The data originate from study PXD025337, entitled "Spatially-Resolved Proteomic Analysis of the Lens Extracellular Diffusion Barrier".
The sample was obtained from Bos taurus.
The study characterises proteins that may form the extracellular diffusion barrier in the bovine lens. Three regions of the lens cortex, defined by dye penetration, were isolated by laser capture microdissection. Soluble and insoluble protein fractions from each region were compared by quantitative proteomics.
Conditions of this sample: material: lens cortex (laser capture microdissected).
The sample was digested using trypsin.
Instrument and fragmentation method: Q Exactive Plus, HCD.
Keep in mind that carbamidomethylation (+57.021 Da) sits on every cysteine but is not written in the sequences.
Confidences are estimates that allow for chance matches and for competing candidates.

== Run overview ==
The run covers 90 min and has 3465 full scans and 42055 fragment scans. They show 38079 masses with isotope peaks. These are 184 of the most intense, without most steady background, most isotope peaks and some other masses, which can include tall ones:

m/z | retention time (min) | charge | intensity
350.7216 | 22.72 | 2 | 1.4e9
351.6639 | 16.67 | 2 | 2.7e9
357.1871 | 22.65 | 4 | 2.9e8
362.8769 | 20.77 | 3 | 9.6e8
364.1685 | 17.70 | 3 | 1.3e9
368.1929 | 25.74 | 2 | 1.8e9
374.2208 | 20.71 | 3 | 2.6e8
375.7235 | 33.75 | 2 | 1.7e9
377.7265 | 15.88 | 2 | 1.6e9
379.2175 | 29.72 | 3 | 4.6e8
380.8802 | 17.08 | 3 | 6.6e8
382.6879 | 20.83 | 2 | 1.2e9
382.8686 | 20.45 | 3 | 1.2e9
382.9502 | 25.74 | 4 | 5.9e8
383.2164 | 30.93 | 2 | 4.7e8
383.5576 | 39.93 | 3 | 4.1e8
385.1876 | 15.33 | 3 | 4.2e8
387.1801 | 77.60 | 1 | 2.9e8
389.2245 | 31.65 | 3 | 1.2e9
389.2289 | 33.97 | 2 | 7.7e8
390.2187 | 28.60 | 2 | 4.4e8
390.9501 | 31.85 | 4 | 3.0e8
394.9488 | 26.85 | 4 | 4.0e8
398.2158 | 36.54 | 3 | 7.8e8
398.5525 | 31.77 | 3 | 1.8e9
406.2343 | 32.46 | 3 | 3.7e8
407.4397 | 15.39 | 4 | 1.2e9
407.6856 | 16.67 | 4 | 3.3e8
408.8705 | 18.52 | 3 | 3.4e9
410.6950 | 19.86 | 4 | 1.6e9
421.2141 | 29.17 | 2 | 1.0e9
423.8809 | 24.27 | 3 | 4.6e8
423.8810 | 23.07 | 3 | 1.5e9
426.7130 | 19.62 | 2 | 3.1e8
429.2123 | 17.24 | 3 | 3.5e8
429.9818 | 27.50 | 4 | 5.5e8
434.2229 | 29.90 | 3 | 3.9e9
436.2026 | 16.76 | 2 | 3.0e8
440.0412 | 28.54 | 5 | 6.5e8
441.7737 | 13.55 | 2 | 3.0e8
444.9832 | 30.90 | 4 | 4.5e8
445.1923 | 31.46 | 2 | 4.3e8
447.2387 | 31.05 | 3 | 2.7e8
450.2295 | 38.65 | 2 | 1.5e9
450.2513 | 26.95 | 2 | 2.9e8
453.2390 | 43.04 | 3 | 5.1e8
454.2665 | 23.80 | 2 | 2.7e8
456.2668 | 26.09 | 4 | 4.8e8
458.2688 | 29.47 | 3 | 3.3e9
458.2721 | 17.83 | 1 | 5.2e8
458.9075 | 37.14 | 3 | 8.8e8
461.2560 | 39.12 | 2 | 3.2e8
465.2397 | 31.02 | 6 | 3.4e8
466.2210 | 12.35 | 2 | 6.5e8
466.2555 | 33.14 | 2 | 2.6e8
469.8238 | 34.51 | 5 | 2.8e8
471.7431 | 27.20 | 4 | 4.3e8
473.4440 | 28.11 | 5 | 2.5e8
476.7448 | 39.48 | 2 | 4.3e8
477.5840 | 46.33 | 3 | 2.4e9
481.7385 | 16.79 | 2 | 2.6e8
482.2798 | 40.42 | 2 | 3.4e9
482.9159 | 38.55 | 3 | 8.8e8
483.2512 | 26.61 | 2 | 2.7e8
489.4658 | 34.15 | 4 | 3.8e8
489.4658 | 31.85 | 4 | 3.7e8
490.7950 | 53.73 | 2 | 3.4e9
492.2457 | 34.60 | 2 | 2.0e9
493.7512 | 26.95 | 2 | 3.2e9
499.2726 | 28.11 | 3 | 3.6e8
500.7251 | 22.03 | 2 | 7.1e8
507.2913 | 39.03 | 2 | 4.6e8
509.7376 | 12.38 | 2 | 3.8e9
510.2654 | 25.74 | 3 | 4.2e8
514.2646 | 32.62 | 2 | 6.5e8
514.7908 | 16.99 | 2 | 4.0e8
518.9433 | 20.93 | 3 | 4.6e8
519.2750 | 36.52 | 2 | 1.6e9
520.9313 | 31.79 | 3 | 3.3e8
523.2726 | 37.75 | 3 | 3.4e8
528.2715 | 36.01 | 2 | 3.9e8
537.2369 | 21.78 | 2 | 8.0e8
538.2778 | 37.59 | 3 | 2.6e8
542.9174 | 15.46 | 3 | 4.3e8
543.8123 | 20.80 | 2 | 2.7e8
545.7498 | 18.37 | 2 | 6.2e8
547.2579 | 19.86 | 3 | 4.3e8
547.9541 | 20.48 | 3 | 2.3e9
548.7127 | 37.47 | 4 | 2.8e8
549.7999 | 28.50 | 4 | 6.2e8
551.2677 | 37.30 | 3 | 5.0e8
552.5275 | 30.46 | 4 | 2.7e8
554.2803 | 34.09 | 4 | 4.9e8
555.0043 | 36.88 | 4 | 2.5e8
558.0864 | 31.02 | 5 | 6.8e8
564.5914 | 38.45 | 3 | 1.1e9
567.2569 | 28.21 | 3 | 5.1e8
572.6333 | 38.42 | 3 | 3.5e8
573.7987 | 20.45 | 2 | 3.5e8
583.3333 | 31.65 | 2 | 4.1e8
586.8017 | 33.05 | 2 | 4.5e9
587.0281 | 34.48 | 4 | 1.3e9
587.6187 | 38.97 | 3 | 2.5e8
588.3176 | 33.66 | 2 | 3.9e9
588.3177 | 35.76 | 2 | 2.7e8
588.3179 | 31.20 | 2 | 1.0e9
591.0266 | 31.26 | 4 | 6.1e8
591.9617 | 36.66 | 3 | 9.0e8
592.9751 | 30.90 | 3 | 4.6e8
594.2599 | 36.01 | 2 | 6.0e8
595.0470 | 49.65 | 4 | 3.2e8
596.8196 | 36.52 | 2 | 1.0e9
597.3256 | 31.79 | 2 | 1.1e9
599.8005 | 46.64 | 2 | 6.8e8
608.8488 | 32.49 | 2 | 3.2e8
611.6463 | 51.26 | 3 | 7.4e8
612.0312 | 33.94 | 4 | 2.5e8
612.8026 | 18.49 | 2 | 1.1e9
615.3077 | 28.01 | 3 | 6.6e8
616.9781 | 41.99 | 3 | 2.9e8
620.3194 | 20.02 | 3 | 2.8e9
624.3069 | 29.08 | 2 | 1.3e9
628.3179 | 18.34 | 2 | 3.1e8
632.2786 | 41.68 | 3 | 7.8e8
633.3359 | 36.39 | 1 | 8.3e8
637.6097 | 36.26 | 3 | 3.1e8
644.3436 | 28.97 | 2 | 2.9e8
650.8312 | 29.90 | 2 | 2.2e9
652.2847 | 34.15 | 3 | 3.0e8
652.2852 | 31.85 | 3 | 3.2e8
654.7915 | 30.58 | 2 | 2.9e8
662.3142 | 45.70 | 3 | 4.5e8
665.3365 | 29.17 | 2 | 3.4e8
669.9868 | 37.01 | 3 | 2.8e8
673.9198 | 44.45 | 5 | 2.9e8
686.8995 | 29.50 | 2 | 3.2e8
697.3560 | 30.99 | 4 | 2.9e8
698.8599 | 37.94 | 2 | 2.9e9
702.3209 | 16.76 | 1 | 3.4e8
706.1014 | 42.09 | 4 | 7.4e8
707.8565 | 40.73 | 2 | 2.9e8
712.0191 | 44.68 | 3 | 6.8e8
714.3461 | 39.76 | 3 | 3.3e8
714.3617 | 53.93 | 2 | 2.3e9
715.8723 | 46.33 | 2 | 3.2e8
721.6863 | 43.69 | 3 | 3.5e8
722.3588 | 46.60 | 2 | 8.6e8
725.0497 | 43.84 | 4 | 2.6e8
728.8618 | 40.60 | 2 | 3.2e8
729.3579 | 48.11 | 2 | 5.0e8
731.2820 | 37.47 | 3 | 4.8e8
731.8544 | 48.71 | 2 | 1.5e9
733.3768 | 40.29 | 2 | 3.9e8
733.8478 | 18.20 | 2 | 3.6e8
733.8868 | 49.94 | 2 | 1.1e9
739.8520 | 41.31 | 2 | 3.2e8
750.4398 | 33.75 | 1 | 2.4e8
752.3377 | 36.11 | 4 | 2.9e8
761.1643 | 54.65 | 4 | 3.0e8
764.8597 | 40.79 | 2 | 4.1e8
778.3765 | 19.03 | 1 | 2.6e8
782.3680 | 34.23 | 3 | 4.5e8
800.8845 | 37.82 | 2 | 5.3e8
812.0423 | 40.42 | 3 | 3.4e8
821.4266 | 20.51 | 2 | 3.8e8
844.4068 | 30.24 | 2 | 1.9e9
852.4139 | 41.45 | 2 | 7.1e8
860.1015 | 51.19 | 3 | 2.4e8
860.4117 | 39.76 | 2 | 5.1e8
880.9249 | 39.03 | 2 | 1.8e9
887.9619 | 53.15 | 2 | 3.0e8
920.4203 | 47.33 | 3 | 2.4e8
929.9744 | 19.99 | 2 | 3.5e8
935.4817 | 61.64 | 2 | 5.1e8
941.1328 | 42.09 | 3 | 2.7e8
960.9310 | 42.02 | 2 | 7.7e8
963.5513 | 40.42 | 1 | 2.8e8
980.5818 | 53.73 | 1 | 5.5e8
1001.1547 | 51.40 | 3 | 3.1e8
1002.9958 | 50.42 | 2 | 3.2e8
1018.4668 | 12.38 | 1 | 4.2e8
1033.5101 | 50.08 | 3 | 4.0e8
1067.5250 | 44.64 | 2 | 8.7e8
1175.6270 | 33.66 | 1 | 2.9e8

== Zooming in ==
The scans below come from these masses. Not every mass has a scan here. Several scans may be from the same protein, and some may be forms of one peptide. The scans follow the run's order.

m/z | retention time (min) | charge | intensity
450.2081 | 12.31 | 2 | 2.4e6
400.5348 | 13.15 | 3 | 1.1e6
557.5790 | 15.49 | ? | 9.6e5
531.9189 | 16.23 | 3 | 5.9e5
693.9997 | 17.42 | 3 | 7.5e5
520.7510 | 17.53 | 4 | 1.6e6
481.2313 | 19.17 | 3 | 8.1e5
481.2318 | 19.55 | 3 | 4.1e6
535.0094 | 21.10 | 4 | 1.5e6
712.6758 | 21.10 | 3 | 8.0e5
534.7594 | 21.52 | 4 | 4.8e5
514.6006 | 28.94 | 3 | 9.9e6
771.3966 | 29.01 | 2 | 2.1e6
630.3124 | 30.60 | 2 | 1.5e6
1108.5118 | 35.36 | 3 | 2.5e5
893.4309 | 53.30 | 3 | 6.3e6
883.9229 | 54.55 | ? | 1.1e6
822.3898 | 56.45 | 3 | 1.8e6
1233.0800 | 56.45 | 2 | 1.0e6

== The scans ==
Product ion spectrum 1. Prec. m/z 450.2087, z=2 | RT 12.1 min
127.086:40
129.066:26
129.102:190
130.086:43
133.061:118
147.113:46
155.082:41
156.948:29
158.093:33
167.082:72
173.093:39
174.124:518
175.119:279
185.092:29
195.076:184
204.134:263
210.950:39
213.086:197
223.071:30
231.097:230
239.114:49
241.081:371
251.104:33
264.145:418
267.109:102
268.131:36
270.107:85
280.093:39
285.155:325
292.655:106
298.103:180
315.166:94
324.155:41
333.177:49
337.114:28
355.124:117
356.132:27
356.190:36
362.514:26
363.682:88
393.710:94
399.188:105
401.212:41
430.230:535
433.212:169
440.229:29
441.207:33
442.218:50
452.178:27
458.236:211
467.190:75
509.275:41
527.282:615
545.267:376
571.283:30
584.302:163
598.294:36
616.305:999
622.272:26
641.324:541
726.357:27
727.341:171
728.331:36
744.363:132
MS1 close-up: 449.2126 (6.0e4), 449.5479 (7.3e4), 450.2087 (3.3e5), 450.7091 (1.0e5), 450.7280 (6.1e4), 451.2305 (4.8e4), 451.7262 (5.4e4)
Suggested sequence: EEGGPPEGK, 0.99
Protein: Filensin (BFSP1, Q06002)
Matched peaks: 127.086: internal-GP-28 | 129.102: y1-18 | 130.086: y1-17 | 147.113: y1 | 155.082: internal-GP | 204.134: y2 | 231.097: a2 | 241.081: b2-18 | 264.145: y5^2 | 292.655: y6^2 | 298.103: b3-18 | 315.166: y3-18 | 324.155: internal-PPE | 333.177: y3 | 355.124: b4-18 | 430.230: y4 | 441.207: precursor-18^2 | 452.178: b5-18 | 509.275: y5-18 | 527.282: y5 | 584.302: y6 | 641.324: y7

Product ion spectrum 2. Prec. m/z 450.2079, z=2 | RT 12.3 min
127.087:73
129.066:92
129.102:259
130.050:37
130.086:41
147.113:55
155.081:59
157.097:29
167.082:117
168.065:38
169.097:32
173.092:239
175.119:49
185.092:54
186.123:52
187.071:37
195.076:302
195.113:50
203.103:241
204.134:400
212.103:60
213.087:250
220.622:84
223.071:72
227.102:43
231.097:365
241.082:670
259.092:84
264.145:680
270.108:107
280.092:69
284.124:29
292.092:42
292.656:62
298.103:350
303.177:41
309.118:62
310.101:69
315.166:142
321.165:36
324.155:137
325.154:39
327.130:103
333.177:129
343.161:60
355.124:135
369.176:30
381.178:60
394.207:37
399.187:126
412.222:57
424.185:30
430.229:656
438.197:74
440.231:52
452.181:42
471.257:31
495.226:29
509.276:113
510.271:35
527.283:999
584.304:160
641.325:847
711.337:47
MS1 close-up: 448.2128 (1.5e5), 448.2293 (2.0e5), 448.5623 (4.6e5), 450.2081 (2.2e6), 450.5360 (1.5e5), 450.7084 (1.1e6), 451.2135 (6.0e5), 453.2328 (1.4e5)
Same precursor as scan 1 and at about the same time. The peaks in common include that scan's y2, y3, y4, y5, y5^2, y6, y6^2 and y7.
Suggested sequence: EEGGPPEGK, 0.99
Protein: Filensin (BFSP1, Q06002)
Matched peaks: 127.087: internal-GP-28 | 129.102: y1-18 | 130.086: y1-17 | 147.113: y1 | 155.081: internal-GP | 186.123: y2-18 | 187.071: internal-EG | 195.113: internal-PP | 204.134: y2 | 212.103: internal-GGP | 227.102: internal-PE | 231.097: a2 | 241.082: b2-18 | 259.092: b2 | 264.145: y5^2 | 284.124: internal-PEG | 292.656: y6^2 | 298.103: b3-18 | 315.166: y3-18 | 321.165: y7^2 | 324.155: internal-PPE | 333.177: y3 | 355.124: b4-18 | 381.178: internal-GPPE | 412.222: y4-18 | 430.229: y4 | 452.181: b5-18 | 509.276: y5-18 | 527.283: y5 | 584.304: y6 | 641.325: y7

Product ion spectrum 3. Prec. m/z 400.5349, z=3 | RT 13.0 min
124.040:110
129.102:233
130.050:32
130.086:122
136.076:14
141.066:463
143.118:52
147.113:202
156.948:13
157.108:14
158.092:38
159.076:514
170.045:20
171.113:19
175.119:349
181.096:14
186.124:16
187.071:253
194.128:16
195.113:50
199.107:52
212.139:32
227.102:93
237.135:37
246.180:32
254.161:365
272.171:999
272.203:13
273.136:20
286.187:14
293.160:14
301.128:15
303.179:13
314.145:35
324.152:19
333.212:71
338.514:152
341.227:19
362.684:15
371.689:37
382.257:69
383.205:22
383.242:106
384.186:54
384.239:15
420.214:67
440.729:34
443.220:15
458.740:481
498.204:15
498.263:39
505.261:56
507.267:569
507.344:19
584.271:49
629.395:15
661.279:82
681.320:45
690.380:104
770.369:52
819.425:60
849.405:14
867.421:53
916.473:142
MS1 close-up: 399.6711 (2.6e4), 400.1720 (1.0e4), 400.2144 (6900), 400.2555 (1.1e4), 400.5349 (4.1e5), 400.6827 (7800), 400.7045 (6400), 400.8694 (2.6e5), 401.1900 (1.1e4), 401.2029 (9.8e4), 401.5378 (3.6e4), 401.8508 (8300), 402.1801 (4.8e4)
Suggested sequence: GEPPEGKGDSVK, 0.99
Protein: Filensin (BFSP1, Q06002)
Matched peaks: 129.102: y1-18 | 130.086: y1-17 | 147.113: y1 | 159.076: a2 | 187.071: b2 | 246.180: y2 | 324.152: internal-EPP | 333.212: y3 | 338.514: y10^3 | 458.740: y9^2 | 498.263: y10-18^2 | 505.261: y5 | 507.267: y10^2 | 584.271: internal-PEGKGD | 690.380: y7 | 819.425: y8 | 916.473: y9

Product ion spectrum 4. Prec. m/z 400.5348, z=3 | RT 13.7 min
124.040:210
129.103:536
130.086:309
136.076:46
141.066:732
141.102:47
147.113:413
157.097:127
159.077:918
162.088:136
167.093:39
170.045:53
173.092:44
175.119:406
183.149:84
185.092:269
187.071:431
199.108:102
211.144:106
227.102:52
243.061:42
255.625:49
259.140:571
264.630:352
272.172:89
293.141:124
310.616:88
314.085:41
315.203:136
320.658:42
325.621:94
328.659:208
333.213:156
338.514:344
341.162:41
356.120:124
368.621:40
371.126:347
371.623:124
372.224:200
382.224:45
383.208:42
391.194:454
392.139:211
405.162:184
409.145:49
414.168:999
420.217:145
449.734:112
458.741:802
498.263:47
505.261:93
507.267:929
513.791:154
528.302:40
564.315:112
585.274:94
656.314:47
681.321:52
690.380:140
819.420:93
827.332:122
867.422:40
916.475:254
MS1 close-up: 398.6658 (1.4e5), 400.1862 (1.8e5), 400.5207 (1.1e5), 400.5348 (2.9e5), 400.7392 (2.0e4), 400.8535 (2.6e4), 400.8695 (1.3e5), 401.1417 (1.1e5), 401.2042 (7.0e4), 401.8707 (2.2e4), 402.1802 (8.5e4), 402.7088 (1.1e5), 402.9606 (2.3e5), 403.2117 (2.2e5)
Same precursor as scan 3. Recurring here: that scan's y3, y5, y7, y8, y9, y9^2, y10^2 and y10^3.
Suggested sequence: GEPPEGKGDSVK, 0.99
Protein: Filensin (BFSP1, Q06002)
Matched peaks: 129.103: y1-18 | 130.086: y1-17 | 147.113: y1 | 159.077: a2 | 187.071: b2 | 315.203: y3-18 | 333.213: y3 | 338.514: y10^3 | 449.734: y9-18^2 | 458.741: y9^2 | 498.263: y10-18^2 | 505.261: y5 | 507.267: y10^2 | 690.380: y7 | 819.420: y8 | 916.475: y9

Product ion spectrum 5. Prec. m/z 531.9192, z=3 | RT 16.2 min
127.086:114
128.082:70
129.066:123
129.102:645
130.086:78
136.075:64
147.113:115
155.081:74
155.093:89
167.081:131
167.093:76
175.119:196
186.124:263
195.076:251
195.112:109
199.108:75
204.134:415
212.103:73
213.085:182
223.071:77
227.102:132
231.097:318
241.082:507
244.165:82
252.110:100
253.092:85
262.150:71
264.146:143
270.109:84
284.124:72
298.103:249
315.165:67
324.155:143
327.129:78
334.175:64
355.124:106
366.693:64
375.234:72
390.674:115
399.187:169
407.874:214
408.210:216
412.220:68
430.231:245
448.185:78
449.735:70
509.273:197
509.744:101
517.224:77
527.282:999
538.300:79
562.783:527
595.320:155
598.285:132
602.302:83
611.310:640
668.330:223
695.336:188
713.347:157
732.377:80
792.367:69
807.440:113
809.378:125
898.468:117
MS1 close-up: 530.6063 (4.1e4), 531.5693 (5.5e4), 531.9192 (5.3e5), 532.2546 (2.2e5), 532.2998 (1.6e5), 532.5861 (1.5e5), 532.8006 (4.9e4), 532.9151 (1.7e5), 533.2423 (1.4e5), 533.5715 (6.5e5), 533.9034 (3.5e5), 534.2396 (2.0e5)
Against scan 1, the neutral mass is about 694.33 Da heavier. Shared peaks include that scan's y1, y2, y4, y5 and y5^2.
Suggested sequence: EEGGPPEGKGEPPEGK, 0.99
Protein: Filensin (BFSP1, Q06002)
Matched peaks: 127.086: internal-GP-28 | 129.102: y1-18 | 130.086: y1-17 | 147.113: y1 | 155.081: internal-GP | 167.093: y3^2 | 186.124: y2-18 | 195.112: internal-PP | 199.108: internal-PE-28 | 204.134: y2 | 212.103: internal-GGP | 227.102: internal-PE | 231.097: a2 | 241.082: b2-18 | 264.146: y5^2 | 284.124: internal-PEG | 298.103: b3-18 | 315.165: y3-18 | 324.155: internal-PPE | 355.124: b4-18 | 412.220: y4-18 | 430.231: y4 | 449.735: y9^2 | 509.273: y5-18 | 527.282: y5 | 562.783: y11^2 | 598.285: internal-PEGKGE | 602.302: y12-18^2 | 611.310: y12^2 | 668.330: y14^2 | 695.336: y7-18 | 713.347: y7 | 898.468: y9

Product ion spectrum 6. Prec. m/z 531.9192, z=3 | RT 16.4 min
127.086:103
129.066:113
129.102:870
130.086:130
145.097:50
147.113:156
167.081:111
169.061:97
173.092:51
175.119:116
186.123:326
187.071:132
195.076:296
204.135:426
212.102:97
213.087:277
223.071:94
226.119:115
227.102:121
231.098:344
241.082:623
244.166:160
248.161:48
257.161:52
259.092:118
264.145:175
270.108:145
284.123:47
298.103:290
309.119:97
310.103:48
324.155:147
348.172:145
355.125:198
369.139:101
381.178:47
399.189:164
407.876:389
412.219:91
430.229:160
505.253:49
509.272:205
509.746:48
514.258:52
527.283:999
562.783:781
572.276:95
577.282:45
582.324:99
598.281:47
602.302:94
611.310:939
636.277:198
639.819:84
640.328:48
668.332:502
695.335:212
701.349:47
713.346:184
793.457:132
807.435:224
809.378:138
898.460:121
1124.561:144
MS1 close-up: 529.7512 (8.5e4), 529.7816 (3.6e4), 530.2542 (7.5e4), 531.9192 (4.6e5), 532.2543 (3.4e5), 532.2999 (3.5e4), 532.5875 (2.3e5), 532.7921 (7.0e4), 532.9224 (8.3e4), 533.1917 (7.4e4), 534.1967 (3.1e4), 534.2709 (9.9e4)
Same precursor as scan 5 and at about the same time. Recurring here: scan 5's y4, y5, y5^2, y7, y9, y11^2, y12^2 and y14^2.
Suggested sequence: EEGGPPEGKGEPPEGK, 0.99
Protein: Filensin (BFSP1, Q06002)
Matched peaks: 129.102: y1-18 | 130.086: y1-17 | 147.113: y1 | 169.061: internal-EG-18 | 186.123: y2-18 | 187.071: internal-EG | 204.135: y2 | 212.102: internal-GGP | 227.102: internal-PE | 231.098: a2 | 241.082: b2-18 | 259.092: b2 | 264.145: y5^2 | 284.123: internal-PEG | 298.103: b3-18 | 324.155: internal-PPE | 348.172: y7-18^2 | 355.125: b4-18 | 381.178: internal-GPPE | 412.219: y4-18 | 430.229: y4 | 505.253: y10-18^2 | 509.272: y5-18 | 514.258: y10^2 | 527.283: y5 | 562.783: y11^2 | 598.281: internal-PEGKGE | 602.302: y12-18^2 | 611.310: y12^2 | 639.819: y13^2 | 668.332: y14^2 | 695.335: y7-18 | 713.346: y7 | 898.460: y9 | 1124.561: y11

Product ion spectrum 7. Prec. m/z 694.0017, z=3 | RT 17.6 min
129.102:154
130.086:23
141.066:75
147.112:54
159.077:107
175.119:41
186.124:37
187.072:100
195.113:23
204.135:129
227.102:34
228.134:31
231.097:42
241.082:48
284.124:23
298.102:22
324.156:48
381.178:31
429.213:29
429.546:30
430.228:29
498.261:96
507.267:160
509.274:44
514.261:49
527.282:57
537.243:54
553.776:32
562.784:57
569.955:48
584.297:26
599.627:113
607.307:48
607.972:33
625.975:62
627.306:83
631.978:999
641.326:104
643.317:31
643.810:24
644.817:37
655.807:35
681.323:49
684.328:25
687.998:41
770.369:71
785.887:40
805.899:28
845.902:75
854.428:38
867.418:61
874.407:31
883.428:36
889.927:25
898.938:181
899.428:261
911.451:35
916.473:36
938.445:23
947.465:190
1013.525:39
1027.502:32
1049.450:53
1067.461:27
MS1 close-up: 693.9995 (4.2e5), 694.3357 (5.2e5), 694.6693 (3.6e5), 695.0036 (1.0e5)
Compared with scan 3, this peptide measures about 880.40 Da heavier. Recurring here: scan 3's b2 and y1. Shifted by that mass, divided by the ion's charge: that scan's y9^2 to 898.938 (y18^2 here), y10^2 to 947.465 (y19^2 here), y10^3 to 631.978 (y19^3 here).
Suggested sequence: GEPPEGKGDSVKEEGGPPEGK, 0.99
Protein: Filensin (BFSP1, Q06002)
Matched peaks: 129.102: y1-18 | 130.086: y1-17 | 147.112: y1 | 159.077: a2 | 186.124: y2-18 | 187.072: b2 | 204.135: y2 | 284.124: b3 | 324.156: internal-EPP | 381.178: b4 | 430.228: y4 | 509.274: y5-18 | 514.261: y10^2 | 527.282: y5 | 584.297: y6 | 599.627: y18^3 | 607.307: y12^2 | 631.978: y19^3 | 641.326: y7 | 655.807: b13^2 | 684.328: y14-18^2 | 687.998: precursor-18^3 | 770.369: y8 | 785.887: y16^2 | 874.407: b18^2 | 889.927: y18-18^2 | 898.938: y18^2 | 938.445: y19-18^2 | 947.465: y19^2 | 1027.502: y10

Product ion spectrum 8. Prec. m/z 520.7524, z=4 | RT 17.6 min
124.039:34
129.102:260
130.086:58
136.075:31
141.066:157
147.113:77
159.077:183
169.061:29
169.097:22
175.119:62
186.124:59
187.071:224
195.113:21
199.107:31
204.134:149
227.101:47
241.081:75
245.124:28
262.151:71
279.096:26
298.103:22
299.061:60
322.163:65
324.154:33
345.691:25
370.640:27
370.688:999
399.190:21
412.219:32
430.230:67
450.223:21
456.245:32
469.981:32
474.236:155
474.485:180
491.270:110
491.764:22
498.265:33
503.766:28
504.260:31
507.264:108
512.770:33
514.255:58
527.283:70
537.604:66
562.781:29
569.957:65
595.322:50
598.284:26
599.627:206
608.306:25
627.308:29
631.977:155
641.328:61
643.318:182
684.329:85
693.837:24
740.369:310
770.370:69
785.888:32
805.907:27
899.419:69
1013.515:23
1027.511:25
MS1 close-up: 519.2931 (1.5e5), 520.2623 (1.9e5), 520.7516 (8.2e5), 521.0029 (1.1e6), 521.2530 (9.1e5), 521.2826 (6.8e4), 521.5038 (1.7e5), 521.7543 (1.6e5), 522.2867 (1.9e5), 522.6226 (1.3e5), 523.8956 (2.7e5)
The same neutral mass as scan 7, in a different charge state and at about the same time. Recurring here: scan 7's y5, y7, y8, y10, y10^2, y16^2, y18^3 and y19^3.
Suggested sequence: GEPPEGKGDSVKEEGGPPEGK, 0.99
Protein: Filensin (BFSP1, Q06002)
Matched peaks: 129.102: y1-18 | 130.086: y1-17 | 147.113: y1 | 159.077: a2 | 169.061: b2-18 | 186.124: y2-18 | 187.071: b2 | 204.134: y2 | 324.154: internal-EPP | 412.219: y4-18 | 430.230: y4 | 474.236: y19^4 | 474.485: y19^4 iso1 | 514.255: y10^2 | 527.283: y5 | 599.627: y18^3 | 631.977: y19^3 | 641.328: y7 | 684.329: y14-18^2 | 770.370: y8 | 785.888: y16^2 | 899.419: y9 | 1027.511: y10

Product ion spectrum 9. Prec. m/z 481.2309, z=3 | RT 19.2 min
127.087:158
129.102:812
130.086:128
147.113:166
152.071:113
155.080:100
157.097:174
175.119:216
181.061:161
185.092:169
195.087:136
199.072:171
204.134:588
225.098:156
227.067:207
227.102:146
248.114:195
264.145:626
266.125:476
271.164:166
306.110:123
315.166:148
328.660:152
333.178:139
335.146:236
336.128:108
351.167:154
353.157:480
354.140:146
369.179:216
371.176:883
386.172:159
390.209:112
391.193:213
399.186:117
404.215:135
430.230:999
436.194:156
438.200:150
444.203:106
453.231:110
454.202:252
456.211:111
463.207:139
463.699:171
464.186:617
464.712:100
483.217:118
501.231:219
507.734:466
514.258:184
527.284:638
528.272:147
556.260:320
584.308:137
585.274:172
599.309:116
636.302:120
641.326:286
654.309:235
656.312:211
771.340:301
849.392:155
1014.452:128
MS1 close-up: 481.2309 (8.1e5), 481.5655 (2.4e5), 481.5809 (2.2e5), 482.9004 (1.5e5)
Compared with scan 1, the neutral mass is about 542.27 Da heavier. The peaks in common include scan 1's y1, y2, y3, y4, y5, y5^2, y6 and y7.
Suggested sequence: EDGLKEEGGPPEGK, 0.99
Protein: Filensin (BFSP1, Q06002)
Matched peaks: 129.102: y1-18 | 130.086: y1-17 | 147.113: y1 | 204.134: y2 | 227.067: b2-18 | 264.145: y5^2 | 315.166: y3-18 | 333.178: y3 | 430.230: y4 | 514.258: y10^2 | 527.284: y5 | 584.308: y6 | 599.309: y12^2 | 641.326: y7 | 654.309: b6-18

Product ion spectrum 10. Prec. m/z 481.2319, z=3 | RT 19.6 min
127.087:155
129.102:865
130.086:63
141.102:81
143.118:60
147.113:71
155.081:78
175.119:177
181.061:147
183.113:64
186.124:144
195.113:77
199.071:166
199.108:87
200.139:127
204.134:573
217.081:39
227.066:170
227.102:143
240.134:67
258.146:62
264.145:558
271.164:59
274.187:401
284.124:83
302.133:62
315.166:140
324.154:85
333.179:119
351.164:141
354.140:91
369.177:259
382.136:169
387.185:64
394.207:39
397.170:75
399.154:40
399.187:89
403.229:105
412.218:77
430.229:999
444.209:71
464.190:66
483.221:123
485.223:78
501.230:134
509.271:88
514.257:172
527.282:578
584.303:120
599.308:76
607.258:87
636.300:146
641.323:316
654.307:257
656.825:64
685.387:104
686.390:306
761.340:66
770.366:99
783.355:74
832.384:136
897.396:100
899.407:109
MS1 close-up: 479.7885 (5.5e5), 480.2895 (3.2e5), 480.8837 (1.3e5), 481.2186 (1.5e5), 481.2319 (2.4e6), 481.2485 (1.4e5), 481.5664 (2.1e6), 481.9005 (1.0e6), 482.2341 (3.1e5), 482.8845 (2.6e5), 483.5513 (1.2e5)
The same precursor as scan 9 and at about the same time. The peaks in common include scan 9's y3, y4, y5, y5^2, y6, y7, y10^2 and y12^2.
Suggested sequence: EDGLKEEGGPPEGK, 0.99
Protein: Filensin (BFSP1, Q06002)
Matched peaks: 127.087: internal-GP-28 | 129.102: y1-18 | 130.086: y1-17 | 147.113: y1 | 155.081: internal-GP | 186.124: y2-18 | 195.113: internal-PP | 199.108: internal-PE-28 | 204.134: y2 | 217.081: a2 | 227.066: b2-18 | 227.102: internal-PE | 240.134: internal-KE-18 | 258.146: internal-KE | 264.145: y5^2 | 284.124: internal-PEG | 315.166: y3-18 | 324.154: internal-PPE | 333.179: y3 | 369.177: internal-KEE-18 | 387.185: internal-KEE | 397.170: b4-18 | 412.218: y4-18 | 430.229: y4 | 444.209: internal-KEEG | 509.271: y5-18 | 514.257: y10^2 | 527.282: y5 | 584.303: y6 | 599.308: y12^2 | 641.323: y7 | 654.307: b6-18 | 656.825: y13^2 | 770.366: y8 | 783.355: b7-18 | 897.396: b9-18 | 899.407: y9

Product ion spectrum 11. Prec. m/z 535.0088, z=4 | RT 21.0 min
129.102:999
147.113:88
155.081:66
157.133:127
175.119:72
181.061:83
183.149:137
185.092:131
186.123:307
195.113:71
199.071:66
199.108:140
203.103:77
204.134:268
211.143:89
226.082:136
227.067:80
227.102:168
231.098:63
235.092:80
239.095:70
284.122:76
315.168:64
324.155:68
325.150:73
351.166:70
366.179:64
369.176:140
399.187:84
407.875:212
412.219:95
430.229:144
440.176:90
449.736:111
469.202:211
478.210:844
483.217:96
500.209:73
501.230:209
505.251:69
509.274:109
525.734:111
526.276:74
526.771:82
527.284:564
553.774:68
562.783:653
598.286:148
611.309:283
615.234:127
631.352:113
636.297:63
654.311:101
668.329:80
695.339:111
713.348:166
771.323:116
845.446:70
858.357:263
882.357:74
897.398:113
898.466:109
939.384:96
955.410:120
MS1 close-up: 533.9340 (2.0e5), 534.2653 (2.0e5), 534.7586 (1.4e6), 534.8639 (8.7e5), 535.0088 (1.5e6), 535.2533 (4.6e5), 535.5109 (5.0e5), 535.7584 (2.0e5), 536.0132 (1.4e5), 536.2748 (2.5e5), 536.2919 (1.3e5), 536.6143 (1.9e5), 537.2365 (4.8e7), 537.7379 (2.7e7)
Suggested sequence: EDGLKEEGGPPEGKGEPPEGK via the M+1 peak, 0.90
Protein: Filensin (BFSP1, Q06002)
Matched peaks: 129.102: y1-18 | 147.113: y1 | 186.123: y2-18 | 204.134: y2 | 227.067: b2-18 | 284.122: internal-PEG | 315.168: y3-18 | 324.155: internal-PPE | 407.875: y12^3 | 412.219: y4-18 | 430.229: y4 | 449.736: y9^2 | 505.251: y10-18^2 | 509.274: y5-18 | 527.284: y5 | 553.774: y11-18^2 | 562.783: y11^2 | 598.286: internal-PEGKGE | 611.309: y12^2 | 654.311: b6-18 | 668.329: y14^2 | 695.339: y7-18 | 713.348: y7 | 897.398: b9-18 | 898.466: y9

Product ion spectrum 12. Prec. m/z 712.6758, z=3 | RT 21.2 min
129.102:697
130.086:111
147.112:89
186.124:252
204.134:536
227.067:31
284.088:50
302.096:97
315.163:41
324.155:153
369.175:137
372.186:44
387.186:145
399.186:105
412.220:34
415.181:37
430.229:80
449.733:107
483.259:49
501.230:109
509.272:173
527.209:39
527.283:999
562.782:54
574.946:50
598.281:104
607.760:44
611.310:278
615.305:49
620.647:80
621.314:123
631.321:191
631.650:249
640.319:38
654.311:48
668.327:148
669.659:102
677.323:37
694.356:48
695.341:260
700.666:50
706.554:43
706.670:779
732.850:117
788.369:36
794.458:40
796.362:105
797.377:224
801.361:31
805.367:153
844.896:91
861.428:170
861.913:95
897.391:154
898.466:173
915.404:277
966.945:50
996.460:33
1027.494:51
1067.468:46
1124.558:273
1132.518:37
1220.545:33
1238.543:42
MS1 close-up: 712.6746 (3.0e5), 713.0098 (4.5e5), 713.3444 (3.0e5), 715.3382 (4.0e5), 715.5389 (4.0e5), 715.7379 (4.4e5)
Relative to scan 5, this peptide measures about 542.27 Da heavier. Shared peaks include that scan's y2, y4, y5, y9, y9^2, y11^2, y12^2 and y14^2.
Suggested sequence: EDGLKEEGGPPEGKGEPPEGK, 0.99
Protein: Filensin (BFSP1, Q06002)
Matched peaks: 129.102: y1-18 | 130.086: y1-17 | 147.112: y1 | 186.124: y2-18 | 204.134: y2 | 227.067: b2-18 | 284.088: b3-18 | 302.096: b3 | 315.163: y3-18 | 324.155: internal-PPE | 372.186: internal-EGKG | 387.186: a4 | 412.220: y4-18 | 415.181: b4 | 430.229: y4 | 449.733: y9^2 | 509.272: y5-18 | 527.283: y5 | 562.782: y11^2 | 598.281: internal-PEGKGE | 611.310: y12^2 | 631.321: y19^3 | 631.650: y19^3 iso1 | 654.311: b6-18 | 668.327: y14^2 | 669.659: y20^3 | 695.341: y7-18 | 706.670: precursor-18^3 | 732.850: y15^2 | 788.369: y16-18^2 | 796.362: b16-18^2 | 797.377: y16^2 | 801.361: b7 | 805.367: b16^2 | 844.896: b17-18^2 | 861.428: y17^2 | 897.391: b9-18 | 898.466: y9 | 915.404: b9 | 966.945: b19^2 | 1027.494: y10 | 1124.558: y11 | 1220.545: b12-18 | 1238.543: b12

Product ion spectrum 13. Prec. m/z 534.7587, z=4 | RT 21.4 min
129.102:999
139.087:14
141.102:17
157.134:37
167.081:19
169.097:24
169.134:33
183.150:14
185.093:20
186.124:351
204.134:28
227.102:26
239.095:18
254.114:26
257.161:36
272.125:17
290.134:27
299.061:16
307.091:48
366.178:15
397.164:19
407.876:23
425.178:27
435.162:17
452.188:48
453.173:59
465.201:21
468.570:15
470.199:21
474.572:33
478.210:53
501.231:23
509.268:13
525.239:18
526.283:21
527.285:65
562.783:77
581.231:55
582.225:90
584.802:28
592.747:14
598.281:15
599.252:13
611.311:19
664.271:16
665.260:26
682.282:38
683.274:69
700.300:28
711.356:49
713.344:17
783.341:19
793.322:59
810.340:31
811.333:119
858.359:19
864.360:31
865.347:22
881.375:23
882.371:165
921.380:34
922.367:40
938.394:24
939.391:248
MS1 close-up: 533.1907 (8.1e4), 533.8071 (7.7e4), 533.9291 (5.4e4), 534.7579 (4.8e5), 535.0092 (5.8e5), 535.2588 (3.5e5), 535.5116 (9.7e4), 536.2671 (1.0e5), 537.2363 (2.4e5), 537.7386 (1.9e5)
Same neutral mass as scan 12, at another charge and at about the same time. The peaks in common include scan 12's y2, y5, y11^2 and y12^2.
Suggested sequence: EDGLKEEGGPPEGKGEPPEGK, 0.90
Protein: Filensin (BFSP1, Q06002)
Matched peaks: 129.102: y1-18 | 186.124: y2-18 | 204.134: y2 | 407.876: y12^3 | 509.268: y5-18 | 527.285: y5 | 562.783: y11^2 | 611.311: y12^2 | 713.344: y7

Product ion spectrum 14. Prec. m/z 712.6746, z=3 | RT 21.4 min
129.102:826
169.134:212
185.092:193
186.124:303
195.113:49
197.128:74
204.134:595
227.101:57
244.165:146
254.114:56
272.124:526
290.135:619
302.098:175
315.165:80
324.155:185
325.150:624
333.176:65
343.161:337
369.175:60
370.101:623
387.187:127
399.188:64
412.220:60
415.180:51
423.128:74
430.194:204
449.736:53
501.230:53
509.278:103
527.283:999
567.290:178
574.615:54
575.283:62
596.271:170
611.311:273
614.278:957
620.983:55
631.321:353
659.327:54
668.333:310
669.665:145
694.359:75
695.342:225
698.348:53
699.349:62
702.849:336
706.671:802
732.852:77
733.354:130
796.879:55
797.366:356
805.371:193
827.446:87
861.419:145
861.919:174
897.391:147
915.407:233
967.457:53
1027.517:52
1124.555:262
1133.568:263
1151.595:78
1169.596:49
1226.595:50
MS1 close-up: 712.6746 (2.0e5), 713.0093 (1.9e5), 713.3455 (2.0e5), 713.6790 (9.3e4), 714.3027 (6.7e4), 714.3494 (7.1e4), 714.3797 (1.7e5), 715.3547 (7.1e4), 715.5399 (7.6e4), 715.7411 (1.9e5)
The same precursor as scan 12 and at about the same time. The peaks in common include that scan's y11, y12^2, y14^2, y15^2, y16^2, y17^2, y19^3 and y20^3.
Suggested sequence: EDGLKEEGGPPEGKGEPPEGK, 0.99
Protein: Filensin (BFSP1, Q06002)
Matched peaks: 129.102: y1-18 | 186.124: y2-18 | 204.134: y2 | 302.098: b3 | 315.165: y3-18 | 324.155: internal-PPE | 333.176: y3 | 387.187: a4 | 412.220: y4-18 | 415.180: b4 | 449.736: y9^2 | 509.278: y5-18 | 527.283: y5 | 611.311: y12^2 | 631.321: y19^3 | 659.327: y14-18^2 | 668.333: y14^2 | 669.665: y20^3 | 695.342: y7-18 | 706.671: precursor-18^3 | 732.852: y15^2 | 733.354: y15^2 iso1 | 797.366: y16^2 | 805.371: b16^2 | 861.419: y17^2 | 861.919: y17^2 iso1 | 897.391: b9-18 | 915.407: b9 | 1027.517: y10 | 1124.555: y11

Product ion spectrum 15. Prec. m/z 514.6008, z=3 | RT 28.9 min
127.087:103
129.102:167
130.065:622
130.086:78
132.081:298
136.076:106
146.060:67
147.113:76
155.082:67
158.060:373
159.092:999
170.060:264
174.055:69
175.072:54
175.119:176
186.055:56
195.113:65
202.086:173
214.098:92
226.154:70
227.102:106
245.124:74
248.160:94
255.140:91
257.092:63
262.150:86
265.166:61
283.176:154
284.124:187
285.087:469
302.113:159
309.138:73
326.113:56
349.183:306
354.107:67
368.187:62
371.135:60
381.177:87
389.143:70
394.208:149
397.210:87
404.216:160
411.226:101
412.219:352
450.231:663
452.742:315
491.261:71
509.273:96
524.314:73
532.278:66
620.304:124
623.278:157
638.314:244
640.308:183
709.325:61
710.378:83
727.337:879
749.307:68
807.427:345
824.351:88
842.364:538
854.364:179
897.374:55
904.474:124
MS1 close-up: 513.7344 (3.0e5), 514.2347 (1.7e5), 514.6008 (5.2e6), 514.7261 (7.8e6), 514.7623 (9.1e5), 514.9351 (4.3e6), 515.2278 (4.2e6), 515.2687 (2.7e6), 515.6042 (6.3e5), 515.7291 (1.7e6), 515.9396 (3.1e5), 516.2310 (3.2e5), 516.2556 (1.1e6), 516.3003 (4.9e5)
Suggested sequence: GPKEPEPPADLYTK, 0.99
Protein: Filensin (BFSP1, Q06002)
Matched peaks: 127.087: a2 | 129.102: y1-18 | 130.086: y1-17 | 136.076: Imm-Y | 147.113: y1 | 155.082: b2 | 248.160: y2 | 255.140: b5^2 | 265.166: b3-18 | 283.176: b3 | 284.124: internal-PAD | 368.187: b7^2 | 381.177: internal-PPAD | 394.208: b4-18 | 397.210: internal-PADL | 404.216: y7^2 | 411.226: y3 | 412.219: b4 | 452.742: y8^2 | 491.261: b5-18 | 509.273: b5 | 524.314: y4 | 620.304: b6-18 | 638.314: b6 | 710.378: y6 | 807.427: y7 | 904.474: y8

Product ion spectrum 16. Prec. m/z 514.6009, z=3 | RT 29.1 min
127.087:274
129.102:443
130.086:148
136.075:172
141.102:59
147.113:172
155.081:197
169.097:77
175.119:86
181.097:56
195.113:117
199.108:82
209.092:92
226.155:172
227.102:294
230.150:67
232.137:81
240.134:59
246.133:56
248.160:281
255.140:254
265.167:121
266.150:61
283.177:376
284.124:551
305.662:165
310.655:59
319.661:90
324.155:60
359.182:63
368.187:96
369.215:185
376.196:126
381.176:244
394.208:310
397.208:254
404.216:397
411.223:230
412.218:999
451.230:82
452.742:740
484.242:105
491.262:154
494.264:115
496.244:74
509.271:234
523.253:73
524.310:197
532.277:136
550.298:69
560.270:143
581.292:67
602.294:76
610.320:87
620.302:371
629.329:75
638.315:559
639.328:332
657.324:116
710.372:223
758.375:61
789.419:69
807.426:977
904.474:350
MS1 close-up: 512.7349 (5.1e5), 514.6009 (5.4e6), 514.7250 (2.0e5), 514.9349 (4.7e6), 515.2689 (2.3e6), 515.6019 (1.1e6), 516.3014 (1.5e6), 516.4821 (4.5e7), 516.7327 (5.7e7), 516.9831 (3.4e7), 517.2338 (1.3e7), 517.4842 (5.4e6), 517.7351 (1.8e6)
Same precursor as scan 15 and at about the same time. Shared peaks include that scan's y2, y3, y4, y6, y7, y7^2, y8 and y8^2.
Suggested sequence: GPKEPEPPADLYTK, 0.99
Protein: Filensin (BFSP1, Q06002)
Matched peaks: 127.087: a2 | 129.102: y1-18 | 130.086: y1-17 | 136.075: Imm-Y | 141.102: internal-PA-28 | 147.113: y1 | 155.081: b2 | 169.097: internal-PA | 195.113: internal-PP | 199.108: internal-EP-28 | 209.092: internal-EP-18 | 226.155: internal-PK | 227.102: internal-EP | 230.150: y2-18 | 246.133: b5-18^2 | 248.160: y2 | 255.140: b5^2 | 265.167: b3-18 | 266.150: b3-17 | 283.177: b3 | 284.124: internal-PAD | 310.655: b6-18^2 | 319.661: b6^2 | 324.155: internal-PEP | 359.182: b7-18^2 | 368.187: b7^2 | 381.176: internal-PPAD | 394.208: b4-18 | 397.208: internal-PADL | 404.216: y7^2 | 411.223: y3 | 412.218: b4 | 452.742: y8^2 | 484.242: internal-KEPE | 491.262: b5-18 | 494.264: internal-PPADL | 509.271: b5 | 524.310: y4 | 560.270: internal-PADLY | 581.292: internal-PKEPE | 610.320: a6 | 620.302: b6-18 | 638.315: b6 | 639.328: y5 | 657.324: internal-PPADLY | 710.372: y6 | 789.419: y7-18 | 807.426: y7 | 904.474: y8

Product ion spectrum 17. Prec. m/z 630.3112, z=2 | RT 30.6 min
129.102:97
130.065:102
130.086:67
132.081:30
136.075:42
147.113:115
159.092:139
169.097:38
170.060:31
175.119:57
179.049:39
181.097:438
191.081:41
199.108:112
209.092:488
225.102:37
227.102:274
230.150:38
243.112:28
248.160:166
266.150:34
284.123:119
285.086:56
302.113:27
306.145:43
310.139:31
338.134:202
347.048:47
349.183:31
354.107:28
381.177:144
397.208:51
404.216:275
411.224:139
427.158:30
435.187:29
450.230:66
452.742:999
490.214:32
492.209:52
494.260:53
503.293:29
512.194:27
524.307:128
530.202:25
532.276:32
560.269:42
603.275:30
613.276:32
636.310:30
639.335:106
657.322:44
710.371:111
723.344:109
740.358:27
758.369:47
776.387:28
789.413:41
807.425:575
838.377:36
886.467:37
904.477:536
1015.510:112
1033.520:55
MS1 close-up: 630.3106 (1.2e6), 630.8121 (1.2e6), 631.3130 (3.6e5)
Against scan 15, this peptide measures about 282.17 Da lighter. Shared peaks include scan 15's y2, y3, y4, y6, y7, y7^2, y8 and y8^2. Moved by the same mass: scan 15's b5 to 227.102 (b2 here).
Suggested sequence: EPEPPADLYTK, 0.99
Protein: Filensin (BFSP1, Q06002)
Matched peaks: 129.102: y1-18 | 130.086: y1-17 | 136.075: Imm-Y | 147.113: y1 | 169.097: internal-PA | 199.108: a2 | 209.092: b2-18 | 227.102: b2 | 230.150: y2-18 | 248.160: y2 | 266.150: internal-PPA | 284.123: internal-PAD | 338.134: b3-18 | 381.177: internal-PPAD | 397.208: internal-PADL | 404.216: y7^2 | 411.224: y3 | 435.187: b4-18 | 452.742: y8^2 | 494.260: internal-PPADL | 524.307: y4 | 560.269: internal-PADLY | 603.275: b6-18 | 639.335: y5 | 657.322: internal-PPADLY | 710.371: y6 | 789.413: y7-18 | 807.425: y7 | 886.467: y8-18 | 904.477: y8 | 1015.510: y9-18 | 1033.520: y9

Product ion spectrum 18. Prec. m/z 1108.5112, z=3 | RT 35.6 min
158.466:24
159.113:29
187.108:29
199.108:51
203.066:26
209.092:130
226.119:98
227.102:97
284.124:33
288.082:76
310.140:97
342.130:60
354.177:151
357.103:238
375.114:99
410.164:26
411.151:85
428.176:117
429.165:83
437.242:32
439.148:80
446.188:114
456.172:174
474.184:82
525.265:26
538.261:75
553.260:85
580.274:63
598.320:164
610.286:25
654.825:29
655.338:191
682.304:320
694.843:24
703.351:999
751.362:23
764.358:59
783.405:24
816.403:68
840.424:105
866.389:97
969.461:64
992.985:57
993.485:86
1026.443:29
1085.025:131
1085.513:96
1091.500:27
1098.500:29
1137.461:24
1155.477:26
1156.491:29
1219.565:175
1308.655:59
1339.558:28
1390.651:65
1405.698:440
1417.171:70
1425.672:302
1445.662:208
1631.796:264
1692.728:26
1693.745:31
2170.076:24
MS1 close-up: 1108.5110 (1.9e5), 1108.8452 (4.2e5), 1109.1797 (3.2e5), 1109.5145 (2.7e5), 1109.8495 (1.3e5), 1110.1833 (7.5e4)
Suggested sequence: GDDSVPPDSGVEPSPQQPEPPLEEGQGPPQEK, 0.90
Protein: Filensin (BFSP1, Q06002)
Matched peaks: 159.113: internal-SV-28 | 187.108: internal-SV | 199.108: internal-EP-28 | 203.066: internal-DS | 209.092: internal-EP-18 | 226.119: internal-PQ | 227.102: internal-EP | 288.082: b3 | 310.140: internal-PPD | 354.177: internal-PQQ | 357.103: b4-18 | 375.114: b4 | 437.242: internal-EPPL | 446.188: a5 | 456.172: b5-18 | 474.184: b5 | 538.261: internal-PSPQQ | 553.260: internal-PPDSGV | 580.274: internal-PQQPE | 598.320: y5 | 654.825: y12^2 | 655.338: y6 | 694.843: y13-17^2 | 703.351: y13^2 | 783.405: y7 | 816.403: y15^2 | 840.424: y8 | 969.461: y9 | 992.985: y18^2 | 993.485: y18^2 iso1 | 1026.443: b11 | 1085.025: y20^2 | 1098.500: y10 | 1137.461: b12-18 | 1155.477: b12 | 1308.655: y12 | 1339.558: b14 | 1405.698: y13 | 1417.171: y27-17^2 | 1425.672: y27^2 | 1631.796: y15 | 1692.728: b17 | 1693.745: b17 iso1

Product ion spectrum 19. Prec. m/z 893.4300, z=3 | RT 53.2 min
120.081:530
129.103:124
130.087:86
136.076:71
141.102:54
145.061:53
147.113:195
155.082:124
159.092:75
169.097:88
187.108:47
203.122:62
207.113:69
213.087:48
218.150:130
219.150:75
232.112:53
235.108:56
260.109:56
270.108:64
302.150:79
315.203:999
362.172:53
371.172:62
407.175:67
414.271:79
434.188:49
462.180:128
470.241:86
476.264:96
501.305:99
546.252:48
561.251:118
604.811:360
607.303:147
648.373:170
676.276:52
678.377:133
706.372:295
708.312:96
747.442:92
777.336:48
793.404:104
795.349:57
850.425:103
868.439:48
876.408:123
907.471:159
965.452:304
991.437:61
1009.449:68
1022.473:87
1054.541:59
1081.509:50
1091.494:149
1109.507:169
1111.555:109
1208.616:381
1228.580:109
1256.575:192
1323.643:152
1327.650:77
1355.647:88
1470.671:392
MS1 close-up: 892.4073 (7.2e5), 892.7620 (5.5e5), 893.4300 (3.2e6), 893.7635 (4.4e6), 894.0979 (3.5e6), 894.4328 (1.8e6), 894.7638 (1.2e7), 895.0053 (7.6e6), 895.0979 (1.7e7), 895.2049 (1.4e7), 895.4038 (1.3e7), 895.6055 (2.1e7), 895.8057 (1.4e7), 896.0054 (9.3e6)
Suggested sequence: GRYVMVSGDGSFVDPGFCVFSVPAK, 0.99
Protein: Filensin (BFSP1, Q06002)
Matched peaks: 120.081: Imm-F | 129.103: y1-18 | 130.087: y1-17 | 136.076: Imm-Y | 141.102: internal-PA-28 | 145.061: internal-SG | 147.113: y1 | 155.082: internal-PG | 169.097: internal-PA | 187.108: internal-VS | 207.113: internal-SF-28 | 213.087: internal-DP | 218.150: y2 | 235.108: internal-SF | 270.108: internal-DPG | 302.150: internal-PGF | 315.203: y3 | 362.172: internal-FVD | 407.175: internal-FCV | 414.271: y4 | 462.180: internal-PGFC | 476.264: b4 | 501.305: y5 | 546.252: b11-18^2 | 561.251: internal-PGFCV | 604.811: y11^2 | 607.303: b5 | 648.373: y6 | 678.377: a6 | 706.372: b6 | 747.442: y7 | 793.404: b7 | 850.425: b8 | 907.471: y8 | 965.452: b9 | 1022.473: b10 | 1054.541: y9 | 1081.509: a11 | 1091.494: b11-18 | 1109.507: b11 | 1111.555: y10 | 1208.616: y11 | 1228.580: a12 | 1256.575: b12 | 1323.643: y12 | 1327.650: a13 | 1355.647: b13 | 1470.671: b14

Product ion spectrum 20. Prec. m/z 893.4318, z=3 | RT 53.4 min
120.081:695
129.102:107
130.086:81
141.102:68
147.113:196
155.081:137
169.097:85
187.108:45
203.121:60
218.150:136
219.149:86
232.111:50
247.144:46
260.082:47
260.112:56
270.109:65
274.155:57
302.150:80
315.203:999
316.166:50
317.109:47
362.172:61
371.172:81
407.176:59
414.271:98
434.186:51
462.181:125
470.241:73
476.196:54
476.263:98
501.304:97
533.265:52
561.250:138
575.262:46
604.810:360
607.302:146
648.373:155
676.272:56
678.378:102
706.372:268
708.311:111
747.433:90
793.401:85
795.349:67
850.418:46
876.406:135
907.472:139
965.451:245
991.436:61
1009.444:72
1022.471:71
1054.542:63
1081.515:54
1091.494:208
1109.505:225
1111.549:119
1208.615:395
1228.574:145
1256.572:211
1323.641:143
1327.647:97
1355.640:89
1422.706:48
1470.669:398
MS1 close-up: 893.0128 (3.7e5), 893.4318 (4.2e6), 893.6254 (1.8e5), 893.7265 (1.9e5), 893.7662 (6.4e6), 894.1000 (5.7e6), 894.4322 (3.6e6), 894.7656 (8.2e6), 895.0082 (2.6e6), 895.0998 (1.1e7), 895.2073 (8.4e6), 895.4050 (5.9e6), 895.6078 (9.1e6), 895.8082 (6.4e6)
The same precursor as scan 19 and at about the same time. The peaks in common include scan 19's y5, y6, y7, y8, y9, y11, y11^2 and y12.
Suggested sequence: GRYVMVSGDGSFVDPGFCVFSVPAK, 0.99
Protein: Filensin (BFSP1, Q06002)
Matched peaks: 120.081: Imm-F | 129.102: y1-18 | 130.086: y1-17 | 141.102: internal-PA-28 | 147.113: y1 | 155.081: internal-PG | 169.097: internal-PA | 187.108: internal-VS | 218.150: y2 | 219.149: internal-FV-28 | 247.144: internal-FV | 270.109: internal-DPG | 302.150: internal-PGF | 315.203: y3 | 317.109: internal-SGDG | 362.172: internal-FVD | 407.176: internal-FCV | 414.271: y4 | 462.181: internal-PGFC | 476.263: b4 | 501.304: y5 | 561.250: internal-PGFCV | 604.810: y11^2 | 607.302: b5 | 648.373: y6 | 678.378: a6 | 706.372: b6 | 747.433: y7 | 793.401: b7 | 850.418: b8 | 907.472: y8 | 965.451: b9 | 1022.471: b10 | 1054.542: y9 | 1081.515: a11 | 1091.494: b11-18 | 1109.505: b11 | 1208.615: y11 | 1228.574: a12 | 1256.572: b12 | 1323.641: y12 | 1327.647: a13 | 1355.640: b13 | 1422.706: y13 | 1470.669: b14

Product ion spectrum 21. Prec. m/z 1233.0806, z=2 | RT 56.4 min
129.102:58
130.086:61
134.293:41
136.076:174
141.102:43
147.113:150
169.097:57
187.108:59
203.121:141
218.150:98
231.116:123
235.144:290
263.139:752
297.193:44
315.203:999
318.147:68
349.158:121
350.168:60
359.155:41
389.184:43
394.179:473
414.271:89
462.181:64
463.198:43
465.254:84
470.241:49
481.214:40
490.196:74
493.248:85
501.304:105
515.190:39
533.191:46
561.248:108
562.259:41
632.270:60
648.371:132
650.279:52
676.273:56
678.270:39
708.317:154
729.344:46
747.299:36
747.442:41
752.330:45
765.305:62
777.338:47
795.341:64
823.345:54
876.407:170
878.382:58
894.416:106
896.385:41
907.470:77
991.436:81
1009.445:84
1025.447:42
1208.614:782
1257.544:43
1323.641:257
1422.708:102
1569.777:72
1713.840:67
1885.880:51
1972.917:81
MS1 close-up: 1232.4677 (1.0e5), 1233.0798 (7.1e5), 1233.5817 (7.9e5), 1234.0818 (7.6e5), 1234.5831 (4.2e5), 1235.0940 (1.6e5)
Against scan 19, the neutral mass is about 213.12 Da lighter. Shared peaks include that scan's y3, y4, y5, y6, y7, y8, y11 and y12. Shifted by that mass: that scan's b4 to 263.139 (b2 here), b5 to 394.179 (b3 here), b6 to 493.248 (b4 here), b9 to 752.330 (b7 here), b11 to 896.385 (b9 here).
Suggested sequence: YVMVSGDGSFVDPGFCVFSVPAK, 0.99
Protein: Filensin (BFSP1, Q06002)
Matched peaks: 129.102: y1-18 | 130.086: y1-17 | 136.076: Imm-Y | 141.102: internal-PA-28 | 147.113: y1 | 169.097: internal-PA | 187.108: internal-VS | 203.121: internal-VM-28 | 218.150: y2 | 231.116: internal-VM | 235.144: a2 | 263.139: b2 | 297.193: y3-18 | 315.203: y3 | 318.147: internal-MVS | 359.155: internal-VSGD | 394.179: b3 | 414.271: y4 | 462.181: internal-PGFC | 465.254: a4 | 493.248: b4 | 501.304: y5 | 561.248: internal-PGFCV | 648.371: y6 | 708.317: internal-PGFCVF | 747.442: y7 | 752.330: b7 | 896.385: b9 | 907.470: y8 | 1025.447: b10-18 | 1208.614: y11 | 1257.544: b12 | 1323.641: y12 | 1422.708: y13 | 1569.777: y14 | 1713.840: y16 | 1885.880: y18 | 1972.917: y19

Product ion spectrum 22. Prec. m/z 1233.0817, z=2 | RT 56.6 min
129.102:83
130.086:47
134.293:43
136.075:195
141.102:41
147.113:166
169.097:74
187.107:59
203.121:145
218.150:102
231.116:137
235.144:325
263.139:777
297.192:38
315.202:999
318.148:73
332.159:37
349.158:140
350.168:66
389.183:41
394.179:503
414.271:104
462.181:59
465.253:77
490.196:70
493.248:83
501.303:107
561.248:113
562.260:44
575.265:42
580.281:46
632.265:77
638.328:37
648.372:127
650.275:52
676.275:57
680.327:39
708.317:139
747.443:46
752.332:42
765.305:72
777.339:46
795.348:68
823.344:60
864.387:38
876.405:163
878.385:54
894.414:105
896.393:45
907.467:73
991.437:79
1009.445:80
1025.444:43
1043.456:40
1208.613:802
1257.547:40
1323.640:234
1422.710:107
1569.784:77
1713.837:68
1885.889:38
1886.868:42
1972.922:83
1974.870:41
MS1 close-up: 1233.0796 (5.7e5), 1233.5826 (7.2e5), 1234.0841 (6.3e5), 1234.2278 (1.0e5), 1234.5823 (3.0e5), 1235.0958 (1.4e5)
The same precursor as scan 21 and at about the same time. The peaks in common include scan 21's y8, y11, y12, y13, y14, y16, y18 and y19.
Suggested sequence: YVMVSGDGSFVDPGFCVFSVPAK, 0.99
Protein: Filensin (BFSP1, Q06002)
Matched peaks: 129.102: y1-18 | 130.086: y1-17 | 136.075: Imm-Y | 141.102: internal-PA-28 | 147.113: y1 | 169.097: internal-PA | 187.107: internal-VS | 203.121: internal-VM-28 | 218.150: y2 | 231.116: internal-VM | 235.144: a2 | 263.139: b2 | 297.192: y3-18 | 315.202: y3 | 318.148: internal-MVS | 394.179: b3 | 414.271: y4 | 462.181: internal-PGFC | 465.253: a4 | 493.248: b4 | 501.303: y5 | 561.248: internal-PGFCV | 580.281: b5 | 648.372: y6 | 708.317: internal-PGFCVF | 747.443: y7 | 752.332: b7 | 907.467: y8 | 1025.444: b10-18 | 1043.456: b10 | 1208.613: y11 | 1257.547: b12 | 1323.640: y12 | 1422.710: y13 | 1569.784: y14 | 1713.837: y16 | 1885.889: y18 | 1972.922: y19

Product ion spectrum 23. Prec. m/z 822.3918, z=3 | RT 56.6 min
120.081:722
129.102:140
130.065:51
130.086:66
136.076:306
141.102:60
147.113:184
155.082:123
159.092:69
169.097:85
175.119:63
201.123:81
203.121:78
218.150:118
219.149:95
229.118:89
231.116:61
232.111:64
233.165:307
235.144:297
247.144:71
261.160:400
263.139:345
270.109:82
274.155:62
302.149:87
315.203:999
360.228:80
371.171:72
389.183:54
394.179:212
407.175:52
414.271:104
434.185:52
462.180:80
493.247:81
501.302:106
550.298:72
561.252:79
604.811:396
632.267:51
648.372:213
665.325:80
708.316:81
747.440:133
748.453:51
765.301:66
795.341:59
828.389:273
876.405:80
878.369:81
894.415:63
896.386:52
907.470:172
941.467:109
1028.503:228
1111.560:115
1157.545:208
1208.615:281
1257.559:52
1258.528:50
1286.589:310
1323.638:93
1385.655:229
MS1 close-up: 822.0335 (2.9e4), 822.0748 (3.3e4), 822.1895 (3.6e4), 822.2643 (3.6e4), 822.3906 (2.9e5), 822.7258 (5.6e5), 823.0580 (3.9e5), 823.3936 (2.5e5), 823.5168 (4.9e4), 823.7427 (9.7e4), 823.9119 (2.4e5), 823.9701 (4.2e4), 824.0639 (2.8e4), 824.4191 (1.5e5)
The same neutral mass as scan 22, in a different charge state and at about the same time. Shared peaks include that scan's y3, y4, y5, y6, y7, y8, y11 and y12.
Suggested sequence: YVMVSGDGSFVDPGFCVFSVPAK, 0.99
Protein: Filensin (BFSP1, Q06002)
Matched peaks: 120.081: Imm-F | 129.102: y1-18 | 130.086: y1-17 | 136.076: Imm-Y | 141.102: internal-PA-28 | 147.113: y1 | 155.082: internal-PG | 169.097: internal-PA | 201.123: y2-17 | 203.121: internal-VM-28 | 218.150: y2 | 219.149: internal-FV-28 | 231.116: internal-VM | 235.144: a2 | 247.144: internal-FV | 263.139: b2 | 270.109: internal-DPG | 302.149: internal-PGF | 315.203: y3 | 394.179: b3 | 407.175: internal-FCV | 414.271: y4 | 462.180: internal-PGFC | 493.247: b4 | 501.302: y5 | 561.252: internal-PGFCV | 604.811: y11^2 | 648.372: y6 | 708.316: internal-PGFCVF | 747.440: y7 | 878.369: b9-18 | 896.386: b9 | 907.470: y8 | 1111.560: y10 | 1208.615: y11 | 1323.638: y12

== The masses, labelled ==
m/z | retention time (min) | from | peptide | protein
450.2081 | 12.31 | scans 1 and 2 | EEGGPPEGK | BFSP1
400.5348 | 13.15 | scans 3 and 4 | GEPPEGKGDSVK | BFSP1
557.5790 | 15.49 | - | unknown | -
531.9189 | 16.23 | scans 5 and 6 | EEGGPPEGKGEPPEGK | BFSP1
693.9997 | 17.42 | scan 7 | GEPPEGKGDSVKEEGGPPEGK | BFSP1
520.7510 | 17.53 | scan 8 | GEPPEGKGDSVKEEGGPPEGK | BFSP1
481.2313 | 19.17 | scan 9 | EDGLKEEGGPPEGK | BFSP1
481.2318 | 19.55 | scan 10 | EDGLKEEGGPPEGK | BFSP1
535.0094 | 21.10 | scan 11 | EDGLKEEGGPPEGKGEPPEGK via the M+1 peak | BFSP1
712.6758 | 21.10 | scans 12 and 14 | EDGLKEEGGPPEGKGEPPEGK | BFSP1
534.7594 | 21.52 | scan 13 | EDGLKEEGGPPEGKGEPPEGK | BFSP1
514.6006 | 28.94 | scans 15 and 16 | GPKEPEPPADLYTK | BFSP1
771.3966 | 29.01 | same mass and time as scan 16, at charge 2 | GPKEPEPPADLYTK | BFSP1
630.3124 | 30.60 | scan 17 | EPEPPADLYTK | BFSP1
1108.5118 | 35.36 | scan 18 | GDDSVPPDSGVEPSPQQPEPPLEEGQGPPQEK | BFSP1
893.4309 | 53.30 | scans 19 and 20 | GRYVMVSGDGSFVDPGFCVFSVPAK | BFSP1
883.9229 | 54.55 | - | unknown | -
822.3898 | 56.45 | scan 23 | YVMVSGDGSFVDPGFCVFSVPAK | BFSP1
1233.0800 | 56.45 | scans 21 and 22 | YVMVSGDGSFVDPGFCVFSVPAK | BFSP1

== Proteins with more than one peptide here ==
- Scans 1, 2, 3, 4, 5, 6, 7, 8, 9, 10, 11, 12, 13, 14, 15, 16, 17, 18, 19, 20, 21, 22 and 23: 11 peptides of Filensin (BFSP1, Q06002). These scans cover residues 453-491 and 499-565 of its 757 residues.